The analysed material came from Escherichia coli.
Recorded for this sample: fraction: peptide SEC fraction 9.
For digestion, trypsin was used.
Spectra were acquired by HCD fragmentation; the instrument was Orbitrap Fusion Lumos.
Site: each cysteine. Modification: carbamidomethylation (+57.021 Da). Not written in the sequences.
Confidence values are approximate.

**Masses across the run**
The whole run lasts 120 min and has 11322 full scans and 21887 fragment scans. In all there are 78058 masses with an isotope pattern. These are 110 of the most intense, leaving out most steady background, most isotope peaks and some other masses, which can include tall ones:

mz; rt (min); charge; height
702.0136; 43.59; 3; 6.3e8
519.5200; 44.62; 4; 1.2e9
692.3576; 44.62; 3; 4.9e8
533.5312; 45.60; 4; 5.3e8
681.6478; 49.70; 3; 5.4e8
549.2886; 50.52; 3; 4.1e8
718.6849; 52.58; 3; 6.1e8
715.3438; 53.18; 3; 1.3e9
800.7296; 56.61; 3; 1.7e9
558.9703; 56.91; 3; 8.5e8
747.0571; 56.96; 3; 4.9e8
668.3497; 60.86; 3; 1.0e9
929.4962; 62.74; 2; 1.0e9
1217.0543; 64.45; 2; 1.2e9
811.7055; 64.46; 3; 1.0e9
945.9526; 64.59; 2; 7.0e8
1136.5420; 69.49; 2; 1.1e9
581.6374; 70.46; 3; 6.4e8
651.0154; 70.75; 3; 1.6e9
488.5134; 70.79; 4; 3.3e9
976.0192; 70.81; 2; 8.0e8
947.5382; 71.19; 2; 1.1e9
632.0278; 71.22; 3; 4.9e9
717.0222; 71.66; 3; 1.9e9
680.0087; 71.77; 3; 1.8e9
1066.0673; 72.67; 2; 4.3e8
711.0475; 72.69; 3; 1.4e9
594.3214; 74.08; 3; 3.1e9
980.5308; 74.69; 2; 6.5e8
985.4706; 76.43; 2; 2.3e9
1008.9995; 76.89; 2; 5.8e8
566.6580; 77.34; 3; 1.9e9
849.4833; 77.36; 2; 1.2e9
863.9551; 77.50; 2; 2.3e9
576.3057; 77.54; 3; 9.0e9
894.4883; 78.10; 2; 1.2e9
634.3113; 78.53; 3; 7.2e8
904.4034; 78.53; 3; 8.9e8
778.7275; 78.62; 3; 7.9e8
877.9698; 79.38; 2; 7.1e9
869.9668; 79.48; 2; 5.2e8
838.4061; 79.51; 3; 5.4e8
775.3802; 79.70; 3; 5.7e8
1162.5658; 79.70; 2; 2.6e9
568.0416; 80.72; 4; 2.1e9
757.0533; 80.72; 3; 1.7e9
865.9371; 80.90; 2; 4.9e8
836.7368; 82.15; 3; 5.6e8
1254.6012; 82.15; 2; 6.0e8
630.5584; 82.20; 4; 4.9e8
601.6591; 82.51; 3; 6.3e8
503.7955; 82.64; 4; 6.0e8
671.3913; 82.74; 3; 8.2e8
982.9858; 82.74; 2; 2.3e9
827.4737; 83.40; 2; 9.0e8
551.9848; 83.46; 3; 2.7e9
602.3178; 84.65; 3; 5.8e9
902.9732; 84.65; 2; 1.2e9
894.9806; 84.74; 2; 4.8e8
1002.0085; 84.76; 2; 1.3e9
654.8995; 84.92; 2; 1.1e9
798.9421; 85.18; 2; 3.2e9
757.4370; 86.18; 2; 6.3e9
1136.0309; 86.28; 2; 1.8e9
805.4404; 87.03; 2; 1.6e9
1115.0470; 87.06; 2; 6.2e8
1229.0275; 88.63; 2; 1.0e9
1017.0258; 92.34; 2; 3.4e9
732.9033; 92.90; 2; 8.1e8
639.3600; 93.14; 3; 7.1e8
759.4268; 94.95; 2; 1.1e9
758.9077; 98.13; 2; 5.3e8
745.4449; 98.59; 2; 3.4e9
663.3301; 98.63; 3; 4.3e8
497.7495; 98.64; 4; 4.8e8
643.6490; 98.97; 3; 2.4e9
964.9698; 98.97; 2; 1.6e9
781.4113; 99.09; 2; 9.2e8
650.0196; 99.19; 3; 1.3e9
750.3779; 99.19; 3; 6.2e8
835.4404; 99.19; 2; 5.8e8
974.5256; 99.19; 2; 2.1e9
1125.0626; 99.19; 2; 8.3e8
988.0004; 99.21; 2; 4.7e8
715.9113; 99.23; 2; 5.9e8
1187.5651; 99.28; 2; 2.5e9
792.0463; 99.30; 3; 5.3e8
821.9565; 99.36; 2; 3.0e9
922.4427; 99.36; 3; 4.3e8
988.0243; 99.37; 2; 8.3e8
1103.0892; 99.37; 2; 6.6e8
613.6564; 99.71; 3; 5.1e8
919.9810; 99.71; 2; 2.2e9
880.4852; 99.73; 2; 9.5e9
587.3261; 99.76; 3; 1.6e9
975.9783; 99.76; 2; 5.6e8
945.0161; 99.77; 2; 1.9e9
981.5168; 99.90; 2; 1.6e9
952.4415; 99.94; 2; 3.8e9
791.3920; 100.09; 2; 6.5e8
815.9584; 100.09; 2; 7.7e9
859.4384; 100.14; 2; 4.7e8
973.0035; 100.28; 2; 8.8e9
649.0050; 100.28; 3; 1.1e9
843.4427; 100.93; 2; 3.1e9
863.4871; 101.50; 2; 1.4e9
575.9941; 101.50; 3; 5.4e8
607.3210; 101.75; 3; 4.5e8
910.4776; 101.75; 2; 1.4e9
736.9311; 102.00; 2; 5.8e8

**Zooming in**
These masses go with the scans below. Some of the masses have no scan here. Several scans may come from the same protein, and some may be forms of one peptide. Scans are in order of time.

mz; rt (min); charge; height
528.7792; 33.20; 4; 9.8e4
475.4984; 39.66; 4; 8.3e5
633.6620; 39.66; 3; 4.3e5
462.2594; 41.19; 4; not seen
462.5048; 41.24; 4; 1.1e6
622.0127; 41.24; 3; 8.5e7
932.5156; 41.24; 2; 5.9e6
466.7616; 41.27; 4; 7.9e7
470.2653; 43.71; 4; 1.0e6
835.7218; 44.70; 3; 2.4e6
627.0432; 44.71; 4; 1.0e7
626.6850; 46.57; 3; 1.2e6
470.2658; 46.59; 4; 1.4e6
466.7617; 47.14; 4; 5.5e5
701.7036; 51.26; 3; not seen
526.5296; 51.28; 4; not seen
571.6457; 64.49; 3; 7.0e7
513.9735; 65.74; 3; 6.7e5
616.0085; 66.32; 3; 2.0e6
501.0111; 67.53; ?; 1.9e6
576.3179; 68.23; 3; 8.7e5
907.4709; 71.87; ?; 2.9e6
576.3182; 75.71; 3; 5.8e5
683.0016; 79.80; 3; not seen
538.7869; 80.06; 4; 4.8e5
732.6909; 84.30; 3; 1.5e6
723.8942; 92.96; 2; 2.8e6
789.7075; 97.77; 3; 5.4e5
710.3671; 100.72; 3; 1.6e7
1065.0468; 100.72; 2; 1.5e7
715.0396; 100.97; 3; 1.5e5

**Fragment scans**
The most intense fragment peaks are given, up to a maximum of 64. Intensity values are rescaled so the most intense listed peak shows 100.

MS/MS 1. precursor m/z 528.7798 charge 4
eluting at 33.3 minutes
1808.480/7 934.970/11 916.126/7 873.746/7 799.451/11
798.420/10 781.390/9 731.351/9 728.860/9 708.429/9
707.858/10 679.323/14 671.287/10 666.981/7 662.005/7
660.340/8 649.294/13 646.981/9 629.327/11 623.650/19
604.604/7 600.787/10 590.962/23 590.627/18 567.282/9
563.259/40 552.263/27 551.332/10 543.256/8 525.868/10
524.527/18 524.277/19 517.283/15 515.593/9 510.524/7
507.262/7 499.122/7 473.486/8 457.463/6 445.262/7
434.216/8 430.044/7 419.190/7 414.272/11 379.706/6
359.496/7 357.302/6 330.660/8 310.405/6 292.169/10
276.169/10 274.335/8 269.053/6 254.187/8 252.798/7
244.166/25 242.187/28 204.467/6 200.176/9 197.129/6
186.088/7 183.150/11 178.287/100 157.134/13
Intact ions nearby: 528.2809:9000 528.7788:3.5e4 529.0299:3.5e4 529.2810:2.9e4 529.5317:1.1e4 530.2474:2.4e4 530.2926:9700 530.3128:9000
Putative peptide: GRGYEPAEKDPITFHAVPK
Estimated confidence: 0.99
Lower-ranked matches: n/a
Source protein: 1-deoxy-D-xylulose-5-phosphate synthase (dxs, Q8XE76)
Annotation:
244.17 → y2
276.17 → y5²⁺
330.66 → b6²⁺
414.27 → y4
434.22 → b4
517.28 → y14³⁺
524.28 → precursor-H2O⁴⁺
524.53 → precursor-NH3⁴⁺
543.26 → b10-H2O²⁺
551.33 → y5
552.26 → b10²⁺
563.26 → b5
590.63 → b16³⁺
590.96 → b16³⁺ isotope
600.79 → b11²⁺
623.65 → b17³⁺
707.86 → b13²⁺
731.35 → b7
781.39 → b14²⁺
799.45 → y7
934.97 → b17²⁺

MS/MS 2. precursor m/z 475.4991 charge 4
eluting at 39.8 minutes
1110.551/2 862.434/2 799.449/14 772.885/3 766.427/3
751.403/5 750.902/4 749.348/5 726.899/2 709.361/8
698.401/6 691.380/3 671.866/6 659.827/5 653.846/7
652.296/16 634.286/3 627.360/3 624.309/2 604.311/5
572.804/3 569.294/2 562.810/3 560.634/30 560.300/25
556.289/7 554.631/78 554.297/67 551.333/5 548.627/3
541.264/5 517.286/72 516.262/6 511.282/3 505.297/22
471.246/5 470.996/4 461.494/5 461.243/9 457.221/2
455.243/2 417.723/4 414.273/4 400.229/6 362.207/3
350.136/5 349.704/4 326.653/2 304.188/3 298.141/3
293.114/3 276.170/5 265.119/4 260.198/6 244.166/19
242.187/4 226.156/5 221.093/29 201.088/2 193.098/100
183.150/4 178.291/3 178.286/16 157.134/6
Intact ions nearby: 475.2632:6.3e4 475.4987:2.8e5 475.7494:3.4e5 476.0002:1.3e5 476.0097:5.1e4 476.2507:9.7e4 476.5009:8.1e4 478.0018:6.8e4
Compared with scan 1, this peptide measures about 213.12 Da lighter. Recurring here: scan 1's y2, y4, y5, y5²⁺, y7 and y14³⁺. Moved by the same mass: scan 1's b4 to 221.09 (b2 here), b5 to 350.14 (b3 here).
Putative peptide: GYEPAEKDPITFHAVPK
Estimated confidence: 0.99
Lower-ranked matches: n/a
Source protein: 1-deoxy-D-xylulose-5-phosphate synthase (dxs, Q8XE76)
Annotation:
193.10 → a2
201.09 → int. AE
221.09 → b2
226.16 → y2-H2O
244.17 → y2
265.12 → int. YE-CO
276.17 → y5²⁺
293.11 → int. YE
298.14 → int. EPA
349.70 → y6²⁺
350.14 → b3
362.21 → int. ITF
400.23 → y7²⁺
414.27 → y4
455.24 → int. FHAV
457.22 → int. TFHA
461.24 → y16⁴⁺
461.49 → y16⁴⁺ isotope
471.00 → precursor-H2O⁴⁺
471.25 → precursor-NH3⁴⁺
505.30 → y9²⁺
517.29 → y14³⁺
541.26 → int. PAEKD
551.33 → y5
554.30 → y10-NH3²⁺
560.30 → y15³⁺
560.63 → y15³⁺ isotope
562.81 → y10²⁺
691.38 → y12²⁺
698.40 → y6
726.90 → y13²⁺
766.43 → y14-H2O²⁺
799.45 → y7

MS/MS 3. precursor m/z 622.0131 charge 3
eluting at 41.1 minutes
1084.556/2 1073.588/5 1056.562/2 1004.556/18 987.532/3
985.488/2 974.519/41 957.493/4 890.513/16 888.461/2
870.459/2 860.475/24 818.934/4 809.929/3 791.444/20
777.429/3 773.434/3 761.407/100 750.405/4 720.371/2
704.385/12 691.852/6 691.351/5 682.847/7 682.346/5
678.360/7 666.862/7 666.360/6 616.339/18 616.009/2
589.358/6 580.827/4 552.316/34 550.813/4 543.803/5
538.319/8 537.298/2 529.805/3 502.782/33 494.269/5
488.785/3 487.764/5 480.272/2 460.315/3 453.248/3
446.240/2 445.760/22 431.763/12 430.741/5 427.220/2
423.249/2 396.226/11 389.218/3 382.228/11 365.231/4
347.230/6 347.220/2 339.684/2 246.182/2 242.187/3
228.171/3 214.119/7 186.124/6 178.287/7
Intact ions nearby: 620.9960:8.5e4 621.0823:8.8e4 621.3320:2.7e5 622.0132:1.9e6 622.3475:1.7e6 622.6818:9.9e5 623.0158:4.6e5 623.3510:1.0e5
Putative peptide: VKHPSEIVNVGDEITVK
Estimated confidence: 0.99
Lower-ranked matches: n/a
Source protein: Small ribosomal subunit protein bS1 (rpsA, P0AG69)
Annotation:
186.12 → int. VN-CO
214.12 → int. VN
228.17 → b2
246.18 → y2
339.68 → b6²⁺
347.22 → b3-H2O
347.23 → y3
365.23 → b3
396.23 → b7²⁺
427.22 → int. PSEI
430.74 → y8²⁺
445.76 → b8²⁺
460.32 → y4
487.76 → y9²⁺
494.27 → b9-NH3²⁺
502.78 → b9²⁺
537.30 → y10²⁺
543.80 → b10-NH3²⁺
552.32 → b10²⁺
580.83 → b11²⁺
589.36 → y5
616.01 → precursor-H2O³⁺
616.34 → precursor-NH3³⁺
678.36 → b6
704.39 → y6
750.41 → y14²⁺
761.41 → y7
773.43 → b7-H2O
791.44 → b7
809.93 → b15²⁺
818.93 → y15²⁺
860.48 → y8
890.51 → b8
957.49 → y9-NH3
974.52 → y9
987.53 → b9-NH3
1004.56 → b9
1056.56 → y10-NH3
1073.59 → y10

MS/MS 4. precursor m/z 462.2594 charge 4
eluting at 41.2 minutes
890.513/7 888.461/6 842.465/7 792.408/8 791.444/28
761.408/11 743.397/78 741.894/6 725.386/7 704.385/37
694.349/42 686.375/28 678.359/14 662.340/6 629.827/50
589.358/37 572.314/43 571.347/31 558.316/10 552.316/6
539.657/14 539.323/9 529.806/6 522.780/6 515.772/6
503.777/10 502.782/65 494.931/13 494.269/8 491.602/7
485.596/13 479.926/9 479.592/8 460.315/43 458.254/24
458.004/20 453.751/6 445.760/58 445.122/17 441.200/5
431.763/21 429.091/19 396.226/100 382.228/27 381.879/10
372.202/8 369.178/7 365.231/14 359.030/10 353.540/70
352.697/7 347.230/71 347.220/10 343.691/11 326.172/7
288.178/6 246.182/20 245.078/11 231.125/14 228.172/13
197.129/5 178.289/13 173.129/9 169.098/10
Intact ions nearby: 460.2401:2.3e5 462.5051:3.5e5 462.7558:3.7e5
Putative peptide: no reliable match

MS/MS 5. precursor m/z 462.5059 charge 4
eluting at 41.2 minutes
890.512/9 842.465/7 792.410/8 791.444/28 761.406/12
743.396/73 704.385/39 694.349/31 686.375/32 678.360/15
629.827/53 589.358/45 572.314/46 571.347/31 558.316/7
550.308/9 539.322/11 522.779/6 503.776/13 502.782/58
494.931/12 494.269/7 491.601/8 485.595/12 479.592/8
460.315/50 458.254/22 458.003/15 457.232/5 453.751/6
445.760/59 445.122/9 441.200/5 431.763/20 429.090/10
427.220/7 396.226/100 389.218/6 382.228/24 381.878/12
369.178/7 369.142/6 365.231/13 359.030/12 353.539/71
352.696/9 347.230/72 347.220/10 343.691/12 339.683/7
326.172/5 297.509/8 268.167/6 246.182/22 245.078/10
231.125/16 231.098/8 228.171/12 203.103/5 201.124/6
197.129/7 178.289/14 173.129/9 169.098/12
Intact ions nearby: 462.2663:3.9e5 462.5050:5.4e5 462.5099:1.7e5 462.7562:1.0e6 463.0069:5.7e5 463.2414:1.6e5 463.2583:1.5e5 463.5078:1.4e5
Relative to scan 3, the neutral mass is about 17.02 Da lighter. The peaks in common include scan 3's b8, b8²⁺, y2, y3, y4, y5, y6 and y7. Moved by the same mass, divided by the ion's charge: that scan's b9²⁺ to 494.27, b11²⁺ to 572.31.
Putative peptide: VKHPSEIVN(-17.03)VGDEITVK
Estimated confidence: 0.70
Lower-ranked matches: n/a
Source protein: Small ribosomal subunit protein bS1 (rpsA, P0AG69), if the peptide is right
Annotation:
173.13 → int. TV-CO
201.12 → int. TV
228.17 → b2
245.08 → int. DE
246.18 → y2
297.51 → b8³⁺
339.68 → b6²⁺
343.69 → y6-H2O²⁺
347.22 → b3-H2O
347.23 → y3
352.70 → y6²⁺
365.23 → b3
369.14 → int. N(-17.03)VGD
381.88 → b11³⁺
396.23 → b7²⁺
427.22 → int. PSEI
445.76 → b8²⁺
458.00 → precursor-H2O⁴⁺
458.25 → precursor-H2O⁴⁺ isotope
460.32 → y4
494.27 → b9²⁺
571.35 → y5-H2O
572.31 → b11²⁺
589.36 → y5
629.83 → b12²⁺
678.36 → b6
686.38 → y6-H2O
694.35 → b13²⁺
704.39 → y6
743.40 → y7-H2O
761.41 → y7
791.44 → b7
792.41 → b15-H2O²⁺
842.47 → y8-H2O
890.51 → b8

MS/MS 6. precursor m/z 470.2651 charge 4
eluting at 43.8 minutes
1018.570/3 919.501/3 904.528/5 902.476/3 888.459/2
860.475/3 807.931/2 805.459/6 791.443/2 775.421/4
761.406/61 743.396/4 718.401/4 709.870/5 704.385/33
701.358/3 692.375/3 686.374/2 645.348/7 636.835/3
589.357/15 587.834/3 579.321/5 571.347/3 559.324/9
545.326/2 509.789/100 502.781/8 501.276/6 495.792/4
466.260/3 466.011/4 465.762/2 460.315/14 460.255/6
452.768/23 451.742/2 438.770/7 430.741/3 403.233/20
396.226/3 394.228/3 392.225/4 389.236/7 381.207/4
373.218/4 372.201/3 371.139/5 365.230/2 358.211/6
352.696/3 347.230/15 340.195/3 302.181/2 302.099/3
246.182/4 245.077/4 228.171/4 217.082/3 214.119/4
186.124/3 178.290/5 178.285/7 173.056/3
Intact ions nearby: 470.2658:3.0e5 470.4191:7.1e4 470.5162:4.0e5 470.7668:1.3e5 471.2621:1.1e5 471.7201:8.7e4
Against scan 3, this peptide measures about 14.01 Da heavier. Shared peaks include that scan's y2, y3, y4, y5, y6, y7, y8 and y8²⁺. Moved by the same mass, divided by the ion's charge: that scan's b6 to 692.38, b7 to 805.46, b7²⁺ to 403.23, b8 to 904.53, b8²⁺ to 452.77.
Putative peptide: VKHPSE(+14.02)IVNVGDEITVK
Estimated confidence: 0.80
Lower-ranked matches: n/a
Source protein: Small ribosomal subunit protein bS1 (rpsA, P0AG69), if the peptide is right
Annotation:
173.06 → int. GD
186.12 → int. VN-CO
214.12 → int. VN
217.08 → int. DE-CO
228.17 → b2
245.08 → int. DE
246.18 → y2
302.10 → int. GDE
302.18 → b8³⁺
340.20 → b9³⁺
347.23 → y3
352.70 → y6²⁺
365.23 → b3
372.20 → y7-H2O²⁺
373.22 → b10³⁺
381.21 → y7²⁺
392.23 → b11³⁺
394.23 → b7-H2O²⁺
403.23 → b7²⁺
430.74 → y8²⁺
452.77 → b8²⁺
460.32 → y4
465.76 → precursor-H2O⁴⁺
466.01 → precursor-NH3⁴⁺
466.26 → precursor-NH3⁴⁺ isotope
501.28 → b9-NH3²⁺
509.79 → b9²⁺
559.32 → b10²⁺
571.35 → y5-H2O
579.32 → b11-NH3²⁺
587.83 → b11²⁺
589.36 → y5
636.84 → b12-NH3²⁺
645.35 → b12²⁺
686.37 → y6-H2O
692.38 → b6
701.36 → b13-NH3²⁺
704.39 → y6
709.87 → b13²⁺
743.40 → y7-H2O
761.41 → y7
805.46 → b7
807.93 → b15-H2O²⁺
860.48 → y8
904.53 → b8
1018.57 → b9

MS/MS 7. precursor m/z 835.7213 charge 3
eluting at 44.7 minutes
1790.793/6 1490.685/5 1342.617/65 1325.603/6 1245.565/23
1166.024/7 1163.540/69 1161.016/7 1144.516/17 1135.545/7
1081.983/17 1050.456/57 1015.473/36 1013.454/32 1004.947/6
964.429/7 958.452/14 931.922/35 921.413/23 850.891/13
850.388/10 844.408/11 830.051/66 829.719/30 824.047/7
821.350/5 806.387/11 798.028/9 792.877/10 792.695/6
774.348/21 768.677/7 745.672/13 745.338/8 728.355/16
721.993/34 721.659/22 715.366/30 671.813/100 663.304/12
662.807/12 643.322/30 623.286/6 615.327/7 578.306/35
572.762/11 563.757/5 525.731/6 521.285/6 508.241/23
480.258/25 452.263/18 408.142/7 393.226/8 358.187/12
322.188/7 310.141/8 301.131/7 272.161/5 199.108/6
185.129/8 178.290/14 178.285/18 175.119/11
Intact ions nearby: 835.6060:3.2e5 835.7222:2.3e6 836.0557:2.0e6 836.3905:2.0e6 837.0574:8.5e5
Putative peptide: LASAHYYDELPTEGNEHGQAFR
Estimated confidence: 0.99
Lower-ranked matches: n/a
Source protein: Fumarate hydratase class I, anaerobic (fumB, P14407)
Annotation:
175.12 → y1
185.13 → b2
199.11 → int. PT
272.16 → b3
301.13 → int. HY
322.19 → y2
358.19 → y6²⁺
393.23 → y3
408.14 → int. YDE
452.26 → a5
480.26 → b5
508.24 → y9²⁺
521.29 → y4
525.73 → b9²⁺
563.76 → y10-H2O²⁺
572.76 → y10²⁺
578.31 → y5
615.33 → a6
623.29 → y11²⁺
643.32 → b6
662.81 → y12-H2O²⁺
663.30 → y12-NH3²⁺
671.81 → y12²⁺
715.37 → y6
728.36 → y13²⁺
745.34 → y19³⁺
745.67 → y19³⁺ isotope
774.35 → y20³⁺
792.88 → y14²⁺
798.03 → y21³⁺
806.39 → b7
829.72 → precursor-H2O³⁺
830.05 → precursor-NH3³⁺
844.41 → y7
850.39 → y15²⁺
850.89 → y15²⁺ isotope
921.41 → b8
931.92 → y16²⁺
958.45 → y8
964.43 → b17²⁺
1004.95 → y17-NH3²⁺
1013.45 → y17²⁺
1015.47 → y9
1050.46 → b9
1081.98 → y18²⁺
1135.55 → a10
1144.52 → y10
1161.02 → y20²⁺
1163.54 → b10
1166.02 → b21²⁺
1245.57 → y11
1325.60 → y12-NH3
1342.62 → y12
1490.69 → b13
1790.79 → b16

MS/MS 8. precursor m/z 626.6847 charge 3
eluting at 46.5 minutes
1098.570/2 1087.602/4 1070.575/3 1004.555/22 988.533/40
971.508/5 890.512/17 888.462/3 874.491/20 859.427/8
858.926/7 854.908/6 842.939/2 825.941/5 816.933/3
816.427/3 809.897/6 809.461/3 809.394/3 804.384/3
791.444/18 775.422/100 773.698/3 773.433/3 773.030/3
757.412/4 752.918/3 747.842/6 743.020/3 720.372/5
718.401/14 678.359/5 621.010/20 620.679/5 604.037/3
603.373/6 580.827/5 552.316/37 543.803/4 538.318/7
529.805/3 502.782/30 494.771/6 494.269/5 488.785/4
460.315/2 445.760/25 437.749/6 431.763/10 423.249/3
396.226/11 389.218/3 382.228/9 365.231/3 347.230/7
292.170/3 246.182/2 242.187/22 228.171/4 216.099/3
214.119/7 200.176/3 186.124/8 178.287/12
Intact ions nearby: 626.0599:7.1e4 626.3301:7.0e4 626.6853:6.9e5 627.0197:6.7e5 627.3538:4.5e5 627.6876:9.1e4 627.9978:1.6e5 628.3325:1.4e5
Against scan 3, this peptide measures about 14.01 Da heavier. The peaks in common include that scan's b8²⁺, b9, b9²⁺, b10²⁺, b11²⁺, y2, y3 and y4. Shifted by that mass, divided by the ion's charge: scan 3's b15²⁺ to 816.93, y5 to 603.37, y6 to 718.40, y7 to 775.42, y8 to 874.49.
Putative peptide: VKHPSEIVNVGDE(+14.02)ITVK
Estimated confidence: 0.90
Lower-ranked matches: n/a
Source protein: Small ribosomal subunit protein bS1 (rpsA, P0AG69)
Annotation:
186.12 → int. VN-CO
200.18 → a2
214.12 → int. VN
228.17 → b2
246.18 → y2
347.23 → y3
365.23 → b3
396.23 → b7²⁺
437.75 → y8²⁺
445.76 → b8²⁺
460.32 → y4
494.27 → b9-NH3²⁺
494.77 → y9²⁺
502.78 → b9²⁺
543.80 → b10-NH3²⁺
552.32 → b10²⁺
580.83 → b11²⁺
603.37 → y5
620.68 → precursor-H2O³⁺
621.01 → precursor-NH3³⁺
678.36 → b6
718.40 → y6
757.41 → y14²⁺
773.43 → b7-H2O
775.42 → y7
791.44 → b7
816.93 → b15²⁺
825.94 → y15²⁺
874.49 → y8
890.51 → b8
971.51 → y9-NH3
988.53 → y9
1004.56 → b9
1070.58 → y10-NH3
1087.60 → y10

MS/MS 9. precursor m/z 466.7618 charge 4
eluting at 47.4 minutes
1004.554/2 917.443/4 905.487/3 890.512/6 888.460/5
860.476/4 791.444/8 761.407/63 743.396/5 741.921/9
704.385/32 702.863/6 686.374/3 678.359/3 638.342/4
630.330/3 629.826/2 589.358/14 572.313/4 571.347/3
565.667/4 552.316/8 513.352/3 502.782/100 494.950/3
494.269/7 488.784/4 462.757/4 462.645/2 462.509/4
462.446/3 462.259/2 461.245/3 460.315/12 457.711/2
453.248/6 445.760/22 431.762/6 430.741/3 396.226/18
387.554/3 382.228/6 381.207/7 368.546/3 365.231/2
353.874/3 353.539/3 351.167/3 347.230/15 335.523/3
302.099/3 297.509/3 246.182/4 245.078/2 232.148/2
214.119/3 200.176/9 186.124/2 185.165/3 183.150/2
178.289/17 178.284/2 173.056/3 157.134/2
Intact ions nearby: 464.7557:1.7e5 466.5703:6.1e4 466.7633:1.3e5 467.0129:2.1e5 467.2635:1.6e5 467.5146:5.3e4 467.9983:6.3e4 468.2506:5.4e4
Same neutral mass as scan 3, in a different charge state, but 6 min later. The peaks in common include scan 3's y2, y3, y4, y5, y6, y7, y8 and y8²⁺.
Putative peptide: VKHPSEIVNVGDEITVK
Estimated confidence: 0.99
Lower-ranked matches: n/a
Source protein: Small ribosomal subunit protein bS1 (rpsA, P0AG69)
Annotation:
173.06 → int. GD
186.12 → int. VN-CO
200.18 → a2
214.12 → int. VN
245.08 → int. DE
246.18 → y2
297.51 → b8³⁺
302.10 → int. GDE
335.52 → b9³⁺
347.23 → y3
365.23 → b3
368.55 → b10³⁺
381.21 → y7²⁺
387.55 → b11³⁺
396.23 → b7²⁺
430.74 → y8²⁺
445.76 → b8²⁺
460.32 → y4
462.26 → precursor-H2O⁴⁺
462.51 → precursor-NH3⁴⁺
462.76 → precursor-NH3⁴⁺ isotope
494.27 → b9-NH3²⁺
502.78 → b9²⁺
552.32 → b10²⁺
571.35 → y5-H2O
572.31 → b11-NH3²⁺
589.36 → y5
629.83 → b12-NH3²⁺
630.33 → b12-NH3²⁺ isotope
638.34 → b12²⁺
678.36 → b6
686.37 → y6-H2O
702.86 → b13²⁺
704.39 → y6
743.40 → y7-H2O
761.41 → y7
791.44 → b7
860.48 → y8
890.51 → b8
1004.55 → b9

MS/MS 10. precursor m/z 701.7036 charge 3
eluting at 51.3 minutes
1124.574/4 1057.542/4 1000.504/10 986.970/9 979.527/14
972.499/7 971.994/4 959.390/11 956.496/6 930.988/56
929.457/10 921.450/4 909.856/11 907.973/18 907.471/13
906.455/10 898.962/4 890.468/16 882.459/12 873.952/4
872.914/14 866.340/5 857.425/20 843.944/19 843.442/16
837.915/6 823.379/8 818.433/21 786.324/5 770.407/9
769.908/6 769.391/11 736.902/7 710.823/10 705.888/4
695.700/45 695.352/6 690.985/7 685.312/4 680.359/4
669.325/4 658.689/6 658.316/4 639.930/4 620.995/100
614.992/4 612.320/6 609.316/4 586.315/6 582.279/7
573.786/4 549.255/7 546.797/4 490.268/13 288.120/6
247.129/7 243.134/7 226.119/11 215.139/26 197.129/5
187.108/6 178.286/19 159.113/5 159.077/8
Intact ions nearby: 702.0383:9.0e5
Putative peptide: ELPQYIKDHPIYYAGPAK
Estimated confidence: 0.90
Lower-ranked matches: n/a
Source protein: Fumarate hydratase class I, anaerobic (fumB, P14407)
Annotation:
215.14 → a2
226.12 → int. AGP
243.13 → b2
490.27 → y9²⁺
621.00 → y16³⁺
658.69 → y17³⁺
680.36 → y12²⁺
695.70 → precursor-H2O³⁺
736.90 → y13²⁺
769.39 → y7
818.43 → y14²⁺
873.95 → y15-NH3²⁺
930.99 → y16²⁺
979.53 → y9
1124.57 → b9

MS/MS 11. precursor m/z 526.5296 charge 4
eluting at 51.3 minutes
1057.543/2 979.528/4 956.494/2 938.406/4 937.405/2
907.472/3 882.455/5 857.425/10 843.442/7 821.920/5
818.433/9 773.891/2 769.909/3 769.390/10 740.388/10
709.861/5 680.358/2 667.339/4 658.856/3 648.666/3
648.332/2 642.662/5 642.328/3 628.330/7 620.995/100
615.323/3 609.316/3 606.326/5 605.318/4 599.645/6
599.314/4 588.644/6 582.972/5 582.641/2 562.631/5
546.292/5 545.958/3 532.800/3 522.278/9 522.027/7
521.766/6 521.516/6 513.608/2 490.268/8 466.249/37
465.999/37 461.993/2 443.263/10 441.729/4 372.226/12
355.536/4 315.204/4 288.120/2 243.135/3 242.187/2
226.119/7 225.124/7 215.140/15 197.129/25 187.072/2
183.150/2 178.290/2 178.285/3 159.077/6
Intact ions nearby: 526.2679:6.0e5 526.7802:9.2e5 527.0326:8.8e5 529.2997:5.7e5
The same neutral mass as scan 10, in a different charge state and at about the same time. The peaks in common include that scan's b2, y7, y9, y9²⁺, y12²⁺, y14²⁺ and y16³⁺.
Putative peptide: ELPQYIKDHPIYYAGPAK
Estimated confidence: 0.99
Lower-ranked matches: n/a
Source protein: Fumarate hydratase class I, anaerobic (fumB, P14407)
Annotation:
215.14 → a2
225.12 → b2-H2O
226.12 → int. PQ
242.19 → int. IK
243.14 → b2
315.20 → y3
372.23 → y4
443.26 → y5
466.00 → y16⁴⁺
466.25 → y16⁴⁺ isotope
490.27 → y9²⁺
522.03 → precursor-H2O⁴⁺
522.28 → precursor-NH3⁴⁺
545.96 → y14³⁺
546.29 → y14³⁺ isotope
588.64 → y15³⁺
606.33 → y6
621.00 → y16³⁺
658.86 → b11-H2O²⁺
680.36 → y12²⁺
740.39 → b12-H2O²⁺
769.39 → y7
818.43 → y14²⁺
821.92 → b13-H2O²⁺
979.53 → y9

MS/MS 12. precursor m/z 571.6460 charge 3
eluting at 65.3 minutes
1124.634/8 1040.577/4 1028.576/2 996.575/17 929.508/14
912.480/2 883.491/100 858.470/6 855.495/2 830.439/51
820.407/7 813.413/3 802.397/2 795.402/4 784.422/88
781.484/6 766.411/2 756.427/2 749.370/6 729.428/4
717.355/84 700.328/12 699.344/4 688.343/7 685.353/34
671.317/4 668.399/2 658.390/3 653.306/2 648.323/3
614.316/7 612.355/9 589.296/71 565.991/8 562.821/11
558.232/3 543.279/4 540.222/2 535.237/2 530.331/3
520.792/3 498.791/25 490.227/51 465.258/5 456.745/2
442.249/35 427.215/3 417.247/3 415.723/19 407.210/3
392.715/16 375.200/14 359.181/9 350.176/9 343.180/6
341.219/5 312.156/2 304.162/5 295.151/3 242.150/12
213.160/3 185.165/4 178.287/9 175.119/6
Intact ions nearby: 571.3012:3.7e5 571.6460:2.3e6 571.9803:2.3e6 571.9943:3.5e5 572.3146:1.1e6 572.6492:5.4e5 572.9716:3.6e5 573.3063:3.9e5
Putative peptide: KGDEIAAVVLQVDAER
Estimated confidence: 0.99
Lower-ranked matches: n/a
Source protein: Small ribosomal subunit protein bS1 (rpsA, P0AG69)
Annotation:
175.12 → y1
185.17 → int. VL-CO
213.16 → int. VL
242.15 → int. LQ
295.15 → y5²⁺
304.16 → y2
341.22 → int. VLQ
343.18 → b7²⁺
350.18 → y6-H2O²⁺
359.18 → y6²⁺
375.20 → y3
392.72 → b8²⁺
407.21 → y7-NH3²⁺
415.72 → y7²⁺
442.25 → b9²⁺
456.75 → y8-NH3²⁺
465.26 → y8²⁺
490.23 → y4
498.79 → b10²⁺
543.28 → b5
562.82 → b11²⁺
589.30 → y5
612.36 → b12²⁺
614.32 → b6
685.35 → b7
699.34 → y6-H2O
700.33 → y6-NH3
717.36 → y6
756.43 → a8
766.41 → b8-H2O
784.42 → b8
813.41 → y7-NH3
830.44 → y7
855.50 → a9
883.49 → b9
912.48 → y8-NH3
929.51 → y8
996.58 → b10
1028.58 → y9
1124.63 → b11
Another precursor seems to contribute: LTKPVELIATLDDSAK (3+), giving y5 535.24, y6 648.32, b6 668.40, y7 749.37, b7 781.48, y8 820.41

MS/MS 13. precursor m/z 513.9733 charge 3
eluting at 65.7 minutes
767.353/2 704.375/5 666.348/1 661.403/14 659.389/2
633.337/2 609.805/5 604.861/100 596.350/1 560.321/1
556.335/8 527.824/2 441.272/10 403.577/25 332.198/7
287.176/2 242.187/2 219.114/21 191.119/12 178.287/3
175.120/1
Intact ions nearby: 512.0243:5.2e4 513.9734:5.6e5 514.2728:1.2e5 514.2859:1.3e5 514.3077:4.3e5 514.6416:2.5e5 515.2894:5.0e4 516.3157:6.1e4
Putative peptide: none found

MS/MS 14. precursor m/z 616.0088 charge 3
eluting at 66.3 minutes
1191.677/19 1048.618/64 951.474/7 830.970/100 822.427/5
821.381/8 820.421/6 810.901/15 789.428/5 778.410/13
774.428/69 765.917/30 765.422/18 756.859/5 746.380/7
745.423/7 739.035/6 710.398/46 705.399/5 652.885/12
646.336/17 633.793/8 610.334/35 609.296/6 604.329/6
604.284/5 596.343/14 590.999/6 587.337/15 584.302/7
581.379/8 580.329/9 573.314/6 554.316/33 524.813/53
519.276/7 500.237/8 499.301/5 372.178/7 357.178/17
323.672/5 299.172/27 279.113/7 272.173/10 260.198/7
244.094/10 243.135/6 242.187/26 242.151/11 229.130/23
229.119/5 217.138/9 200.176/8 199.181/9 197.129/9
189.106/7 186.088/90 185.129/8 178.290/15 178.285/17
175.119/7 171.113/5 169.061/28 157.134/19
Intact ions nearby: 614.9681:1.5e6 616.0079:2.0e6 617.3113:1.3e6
Putative peptide: GQIQDIE(+14.02)PEQIHLAIK
Estimated confidence: 0.90
Lower-ranked matches: n/a
Source protein: PhoH-like protein (ybeZ, P0A9K5)
Annotation:
157.13 → int. LA-CO
169.06 → b2-NH3
185.13 → int. LA
186.09 → b2
229.12 → int. DI
242.15 → int. QI
242.19 → y2-H2O
244.09 → int. QD
260.20 → y2
299.17 → b3
357.18 → int. IQD
372.18 → int. DIE(+14.02)
500.24 → int. QDIE(+14.02)
524.81 → y9²⁺
554.32 → y14³⁺
581.38 → y5
587.34 → y10-H2O²⁺
596.34 → y10²⁺
610.33 → precursor-NH3³⁺
652.89 → y11²⁺
710.40 → y12²⁺
765.42 → y13-H2O²⁺
765.92 → y13-NH3²⁺
774.43 → y13²⁺
830.97 → y14²⁺
1048.62 → y9
1191.68 → y10

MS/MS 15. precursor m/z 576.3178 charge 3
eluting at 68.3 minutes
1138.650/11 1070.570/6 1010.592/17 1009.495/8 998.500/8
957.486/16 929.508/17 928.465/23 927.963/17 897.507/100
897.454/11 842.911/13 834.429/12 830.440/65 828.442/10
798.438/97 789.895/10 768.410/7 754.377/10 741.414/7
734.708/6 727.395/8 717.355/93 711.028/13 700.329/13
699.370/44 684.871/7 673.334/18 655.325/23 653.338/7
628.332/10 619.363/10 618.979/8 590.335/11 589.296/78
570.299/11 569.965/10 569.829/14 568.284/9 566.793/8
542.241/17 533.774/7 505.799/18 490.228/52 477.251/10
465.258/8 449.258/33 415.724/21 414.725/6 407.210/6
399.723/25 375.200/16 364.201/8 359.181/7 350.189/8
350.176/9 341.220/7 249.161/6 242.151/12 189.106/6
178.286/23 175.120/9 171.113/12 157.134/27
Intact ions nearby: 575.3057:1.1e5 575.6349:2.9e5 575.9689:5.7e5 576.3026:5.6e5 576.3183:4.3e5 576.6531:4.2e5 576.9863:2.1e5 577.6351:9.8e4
Against scan 12, this peptide measures about 14.02 Da heavier. Recurring here: scan 12's y4, y5, y6, y6²⁺, y7, y7²⁺, y8 and y8²⁺. Shifted by that mass, divided by the ion's charge: that scan's b6 to 628.33, b7 to 699.37, b7²⁺ to 350.19, b8 to 798.44, b8²⁺ to 399.72.
Putative peptide: KGDE(+14.02)IAAVVLQVDAER
Estimated confidence: 0.55
Lower-ranked matches: KGD(+14.02)EIAAVVLQVDAER (prob. 0.25); K(+14.02)GDEIAAVVLQVDAER (prob. 0.10)
Source protein: Small ribosomal subunit protein bS1 (rpsA, P0AG69)
Annotation, assuming the first:
171.11 → int. AV
175.12 → y1
242.15 → int. LQ
341.22 → int. VLQ
350.18 → y6-H2O²⁺
350.19 → b7²⁺
359.18 → y6²⁺
375.20 → y3
399.72 → b8²⁺
407.21 → y7-NH3²⁺
415.72 → y7²⁺
449.26 → b9²⁺
465.26 → y8²⁺
490.23 → y4
505.80 → b10²⁺
569.83 → b11²⁺
589.30 → y5
619.36 → b12²⁺
628.33 → b6
699.37 → b7
700.33 → y6-NH3
717.36 → y6
768.41 → b15-NH3²⁺
798.44 → b8
830.44 → y7
897.51 → b9
929.51 → y8
1010.59 → b10
1138.65 → b11

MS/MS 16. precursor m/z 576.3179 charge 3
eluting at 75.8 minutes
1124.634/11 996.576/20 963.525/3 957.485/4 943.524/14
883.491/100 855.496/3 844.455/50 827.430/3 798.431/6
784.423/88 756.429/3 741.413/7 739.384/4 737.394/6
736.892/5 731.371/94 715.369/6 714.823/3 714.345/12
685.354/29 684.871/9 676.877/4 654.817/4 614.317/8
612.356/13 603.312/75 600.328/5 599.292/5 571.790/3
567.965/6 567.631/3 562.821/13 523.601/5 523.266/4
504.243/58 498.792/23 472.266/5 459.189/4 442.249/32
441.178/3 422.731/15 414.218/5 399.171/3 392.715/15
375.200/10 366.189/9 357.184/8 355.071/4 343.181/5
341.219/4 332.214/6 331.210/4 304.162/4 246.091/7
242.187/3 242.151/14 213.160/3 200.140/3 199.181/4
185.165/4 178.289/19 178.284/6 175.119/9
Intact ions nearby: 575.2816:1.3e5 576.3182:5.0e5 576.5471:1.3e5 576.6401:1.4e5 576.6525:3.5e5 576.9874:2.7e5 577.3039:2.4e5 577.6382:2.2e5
Putative peptide: unidentified

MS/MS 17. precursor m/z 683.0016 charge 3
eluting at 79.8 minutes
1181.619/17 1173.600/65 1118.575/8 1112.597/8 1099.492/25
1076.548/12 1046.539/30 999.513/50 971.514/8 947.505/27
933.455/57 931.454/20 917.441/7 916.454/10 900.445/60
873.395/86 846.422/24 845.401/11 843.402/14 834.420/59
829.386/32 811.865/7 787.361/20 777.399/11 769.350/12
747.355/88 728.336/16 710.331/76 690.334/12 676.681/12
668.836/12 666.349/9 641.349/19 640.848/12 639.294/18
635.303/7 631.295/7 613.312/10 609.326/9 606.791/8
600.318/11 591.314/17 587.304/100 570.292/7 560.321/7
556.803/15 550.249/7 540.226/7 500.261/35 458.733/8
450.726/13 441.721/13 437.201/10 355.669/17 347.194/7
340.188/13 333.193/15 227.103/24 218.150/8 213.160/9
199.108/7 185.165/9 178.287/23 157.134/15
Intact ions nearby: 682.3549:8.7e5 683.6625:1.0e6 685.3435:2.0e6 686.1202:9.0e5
Putative peptide: HLECVAYPELGMEAIWK at M+1
Estimated confidence: 0.99
Lower-ranked matches: n/a
Source protein: Fumarate hydratase class I, anaerobic (fumB, P14407)
Annotation:
199.11 → int. PE-CO
227.10 → int. PE
333.19 → y2
340.19 → int. PEL
355.67 → b6²⁺
437.20 → b7²⁺
540.23 → b4
550.25 → b9²⁺
587.30 → y10²⁺
606.79 → b10²⁺
635.30 → b11²⁺
639.29 → b5
668.84 → y11²⁺
710.33 → b6
777.40 → y6
834.42 → y7
845.40 → a7
873.40 → b7
947.51 → y8
1076.55 → y9
1099.49 → b9
1173.60 → y10

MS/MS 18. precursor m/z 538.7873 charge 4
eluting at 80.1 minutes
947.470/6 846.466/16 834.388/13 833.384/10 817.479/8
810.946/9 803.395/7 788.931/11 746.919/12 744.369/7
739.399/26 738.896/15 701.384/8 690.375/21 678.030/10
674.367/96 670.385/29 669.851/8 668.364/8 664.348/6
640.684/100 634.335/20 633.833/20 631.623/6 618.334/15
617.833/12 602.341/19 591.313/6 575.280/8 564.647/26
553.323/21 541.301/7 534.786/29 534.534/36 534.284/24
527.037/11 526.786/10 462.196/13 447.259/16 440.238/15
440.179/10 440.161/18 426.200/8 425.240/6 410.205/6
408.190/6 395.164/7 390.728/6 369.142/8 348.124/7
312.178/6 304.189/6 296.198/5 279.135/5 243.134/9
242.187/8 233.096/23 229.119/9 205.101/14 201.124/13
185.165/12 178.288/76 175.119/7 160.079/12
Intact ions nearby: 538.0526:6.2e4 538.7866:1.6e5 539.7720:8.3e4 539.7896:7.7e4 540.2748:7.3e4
Putative peptide: MTDIAQLLGKDADNLLQHR
Estimated confidence: 0.99
Lower-ranked matches: n/a
Source protein: Fructose-bisphosphate aldolase class 1 (fbaB, P0A991)
Annotation:
175.12 → y1
201.12 → int. DI-CO
205.10 → a2
229.12 → int. DI
233.10 → b2
312.18 → y2
348.12 → b3
390.73 → y6²⁺
440.24 → y3
534.28 → precursor-H2O⁴⁺
534.53 → precursor-NH3⁴⁺
534.79 → precursor-NH3⁴⁺ isotope
553.32 → y4
564.65 → y15³⁺
602.34 → y16³⁺
633.83 → y11²⁺
634.34 → y11²⁺ isotope
640.68 → y17³⁺
674.37 → y18³⁺
690.38 → y12²⁺
746.92 → y13²⁺
810.95 → y14²⁺
846.47 → y15²⁺

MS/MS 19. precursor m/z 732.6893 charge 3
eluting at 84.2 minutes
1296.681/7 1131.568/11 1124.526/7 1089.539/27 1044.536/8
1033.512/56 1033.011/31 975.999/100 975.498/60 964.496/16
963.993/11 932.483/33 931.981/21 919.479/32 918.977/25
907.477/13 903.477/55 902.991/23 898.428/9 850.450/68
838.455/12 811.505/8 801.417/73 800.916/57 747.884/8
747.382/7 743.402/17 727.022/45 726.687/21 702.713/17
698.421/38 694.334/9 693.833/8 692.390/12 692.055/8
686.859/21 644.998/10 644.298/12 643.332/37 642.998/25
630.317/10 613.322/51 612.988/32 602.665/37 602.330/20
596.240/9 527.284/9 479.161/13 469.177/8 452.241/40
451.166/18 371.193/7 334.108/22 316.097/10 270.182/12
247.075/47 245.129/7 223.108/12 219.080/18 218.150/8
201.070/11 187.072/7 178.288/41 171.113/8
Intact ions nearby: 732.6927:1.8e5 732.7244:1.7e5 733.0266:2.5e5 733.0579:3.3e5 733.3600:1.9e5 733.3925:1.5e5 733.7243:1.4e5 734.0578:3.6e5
Putative peptide: MDSYVDLLQSHGGSMIMLAK
Estimated confidence: 0.99
Lower-ranked matches: n/a
Source protein: Fumarate hydratase class I, anaerobic (fumB, P14407)
Annotation:
218.15 → y2
219.08 → a2
247.08 → b2
316.10 → b3-H2O
334.11 → b3
479.16 → b4-H2O
596.24 → b5
630.32 → y12²⁺
686.86 → y13²⁺
726.69 → precursor-H2O³⁺
727.02 → precursor-NH3³⁺
743.40 → y14²⁺
800.92 → y15²⁺
801.42 → y15²⁺ isotope
850.45 → y8
907.48 → y9
931.98 → y17²⁺
932.48 → y17²⁺ isotope
975.50 → y18²⁺
976.00 → y18²⁺ isotope
1033.01 → y19²⁺
1033.51 → y19²⁺ isotope
1044.54 → y10
1131.57 → y11

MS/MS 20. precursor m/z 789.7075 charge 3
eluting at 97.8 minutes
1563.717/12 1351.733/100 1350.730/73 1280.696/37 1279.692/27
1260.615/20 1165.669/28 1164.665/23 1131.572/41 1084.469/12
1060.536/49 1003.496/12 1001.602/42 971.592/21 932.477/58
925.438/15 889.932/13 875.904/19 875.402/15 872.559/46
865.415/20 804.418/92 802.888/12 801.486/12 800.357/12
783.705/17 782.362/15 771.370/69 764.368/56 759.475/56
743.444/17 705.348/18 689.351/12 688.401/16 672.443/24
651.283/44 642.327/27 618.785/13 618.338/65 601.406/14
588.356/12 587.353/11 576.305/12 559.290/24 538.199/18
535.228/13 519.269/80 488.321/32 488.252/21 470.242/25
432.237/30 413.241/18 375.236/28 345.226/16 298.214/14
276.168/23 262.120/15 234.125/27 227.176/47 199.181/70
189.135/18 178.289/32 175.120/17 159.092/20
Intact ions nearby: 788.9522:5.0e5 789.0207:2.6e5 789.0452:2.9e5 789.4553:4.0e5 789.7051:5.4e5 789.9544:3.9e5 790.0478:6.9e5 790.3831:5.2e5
Putative peptide: unknown

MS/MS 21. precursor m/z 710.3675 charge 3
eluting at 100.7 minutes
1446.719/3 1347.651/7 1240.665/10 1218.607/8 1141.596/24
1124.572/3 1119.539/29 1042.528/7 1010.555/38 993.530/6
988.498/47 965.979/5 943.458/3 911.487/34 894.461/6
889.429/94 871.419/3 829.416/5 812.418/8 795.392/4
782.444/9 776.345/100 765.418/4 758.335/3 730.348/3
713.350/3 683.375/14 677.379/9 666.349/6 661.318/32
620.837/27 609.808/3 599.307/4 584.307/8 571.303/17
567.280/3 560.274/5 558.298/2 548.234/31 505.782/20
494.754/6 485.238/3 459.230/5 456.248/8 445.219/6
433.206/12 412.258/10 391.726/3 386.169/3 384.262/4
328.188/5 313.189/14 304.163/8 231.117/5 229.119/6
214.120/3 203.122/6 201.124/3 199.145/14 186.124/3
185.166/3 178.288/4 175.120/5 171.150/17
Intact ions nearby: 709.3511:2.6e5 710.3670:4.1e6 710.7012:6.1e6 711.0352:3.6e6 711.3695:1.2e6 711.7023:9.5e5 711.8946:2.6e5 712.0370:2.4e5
Putative peptide: VVNVGDVVEVMVLDIDEER
Estimated confidence: 0.99
Lower-ranked matches: n/a
Source protein: Small ribosomal subunit protein bS1 (rpsA, P0AG69)
Annotation:
171.15 → a2
175.12 → y1
186.12 → int. VN-CO
199.15 → b2
201.12 → int. VE-CO
203.12 → int. VM-CO
214.12 → int. VN
229.12 → int. VE
231.12 → int. VM
304.16 → y2
313.19 → b3
328.19 → int. VVE
384.26 → a4
386.17 → int. NVGD
412.26 → b4
433.21 → y3
445.22 → y7²⁺
459.23 → int. VEVM
494.75 → y8²⁺
548.23 → y4
560.27 → y9²⁺
567.28 → b6-NH3
584.31 → b6
609.81 → y10²⁺
661.32 → y5
666.35 → b7-NH3
683.38 → b7
758.34 → y6-H2O
765.42 → b8-NH3
776.35 → y6
782.44 → b8
871.42 → y7-H2O
889.43 → y7
894.46 → b9-NH3
911.49 → b9
965.98 → y17²⁺
988.50 → y8
993.53 → b10-NH3
1010.56 → b10
1119.54 → y9
1124.57 → b11-NH3
1141.60 → b11
1218.61 → y10
1240.67 → b12
1347.65 → y11
1446.72 → y12

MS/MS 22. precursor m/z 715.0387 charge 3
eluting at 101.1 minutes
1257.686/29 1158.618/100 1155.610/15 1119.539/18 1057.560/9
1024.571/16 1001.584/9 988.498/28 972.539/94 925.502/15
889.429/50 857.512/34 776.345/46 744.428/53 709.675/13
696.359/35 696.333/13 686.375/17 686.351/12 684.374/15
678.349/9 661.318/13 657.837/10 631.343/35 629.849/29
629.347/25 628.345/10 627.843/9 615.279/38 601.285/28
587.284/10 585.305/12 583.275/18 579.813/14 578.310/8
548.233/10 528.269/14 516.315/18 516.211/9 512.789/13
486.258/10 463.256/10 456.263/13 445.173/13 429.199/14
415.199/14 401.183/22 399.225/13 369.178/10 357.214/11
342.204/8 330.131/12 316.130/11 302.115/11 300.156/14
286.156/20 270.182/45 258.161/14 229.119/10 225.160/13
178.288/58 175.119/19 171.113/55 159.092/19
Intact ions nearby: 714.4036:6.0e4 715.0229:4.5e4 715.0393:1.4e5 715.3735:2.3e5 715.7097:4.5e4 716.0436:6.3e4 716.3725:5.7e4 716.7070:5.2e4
Putative peptide: VVNVGDVVE(+14.02)VMVLDIDEER
Estimated confidence: 0.25
Lower-ranked matches: VVNVGD(+14.02)VVEVMVLDIDEER (prob. 0.10)
Source protein: Small ribosomal subunit protein bS1 (rpsA, P0AG69), if the peptide is right
Annotation, assuming the first:
175.12 → y1
342.20 → int. VVE(+14.02)
415.20 → y3-H2O
548.23 → y4
661.32 → y5
776.35 → y6
889.43 → y7
925.50 → b9
988.50 → y8
1024.57 → b10
1119.54 → y9
1155.61 → b11

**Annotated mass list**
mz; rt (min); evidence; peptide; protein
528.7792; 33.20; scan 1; GRGYEPAEKDPITFHAVPK; dxs
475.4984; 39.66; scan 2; GYEPAEKDPITFHAVPK; dxs
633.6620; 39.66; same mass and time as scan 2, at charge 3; GYEPAEKDPITFHAVPK; dxs
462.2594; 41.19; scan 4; unlabelled; -
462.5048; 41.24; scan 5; VKHPSEIVN(-17.03)VGDEITVK (uncertain); rpsA, if the peptide is right
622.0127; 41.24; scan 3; VKHPSEIVNVGDEITVK; rpsA
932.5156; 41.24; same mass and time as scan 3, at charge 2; VKHPSEIVNVGDEITVK; rpsA
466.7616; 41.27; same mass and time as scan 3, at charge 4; VKHPSEIVNVGDEITVK; rpsA
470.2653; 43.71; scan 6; VKHPSE(+14.02)IVNVGDEITVK (uncertain); rpsA, if the peptide is right
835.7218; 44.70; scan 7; LASAHYYDELPTEGNEHGQAFR; fumB
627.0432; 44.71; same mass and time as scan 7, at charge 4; LASAHYYDELPTEGNEHGQAFR; fumB
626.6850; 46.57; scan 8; VKHPSEIVNVGDE(+14.02)ITVK; rpsA
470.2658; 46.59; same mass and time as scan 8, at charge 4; VKHPSEIVNVGDE(+14.02)ITVK; rpsA
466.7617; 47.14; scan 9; VKHPSEIVNVGDEITVK; rpsA
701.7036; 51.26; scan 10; ELPQYIKDHPIYYAGPAK; fumB
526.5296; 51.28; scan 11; ELPQYIKDHPIYYAGPAK; fumB
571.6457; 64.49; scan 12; KGDEIAAVVLQVDAER; rpsA
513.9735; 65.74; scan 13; unlabelled; -
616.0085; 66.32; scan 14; GQIQDIE(+14.02)PEQIHLAIK; ybeZ
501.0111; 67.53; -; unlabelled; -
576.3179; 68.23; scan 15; KGDE(+14.02)IAAVVLQVDAER (site uncertain); rpsA
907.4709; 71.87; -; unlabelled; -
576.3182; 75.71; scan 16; unlabelled; -
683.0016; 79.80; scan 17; HLECVAYPELGMEAIWK at M+1; fumB
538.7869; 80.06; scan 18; MTDIAQLLGKDADNLLQHR; fbaB
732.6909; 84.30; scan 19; MDSYVDLLQSHGGSMIMLAK; fumB
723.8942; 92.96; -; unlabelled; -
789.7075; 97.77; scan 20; unlabelled; -
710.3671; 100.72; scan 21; VVNVGDVVEVMVLDIDEER; rpsA
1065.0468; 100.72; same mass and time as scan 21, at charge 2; VVNVGDVVEVMVLDIDEER; rpsA
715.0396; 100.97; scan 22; VVNVGDVVE(+14.02)VMVLDIDEER (only a guess); rpsA, if the peptide is right

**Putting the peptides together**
- Scans 1 and 2: 2 peptides of 1-deoxy-D-xylulose-5-phosphate synthase (dxs, Q8XE76). These scans cover residues 285-303 of its 620 residues.
- Scans 3, 8, 9, 12, 15 and 21: 3 peptides of Small ribosomal subunit protein bS1 (rpsA, P0AG69). These scans cover residues 228-244, 321-339 and 411-426 of its 557 residues. Scans 5, 6 and 22 may belong here too.
- Scans 7, 10, 11, 17 and 19: 4 peptides of Fumarate hydratase class I, anaerobic (fumB, P14407). These scans cover residues 247-268, 409-426, 444-463 and 499-515 of its 548 residues.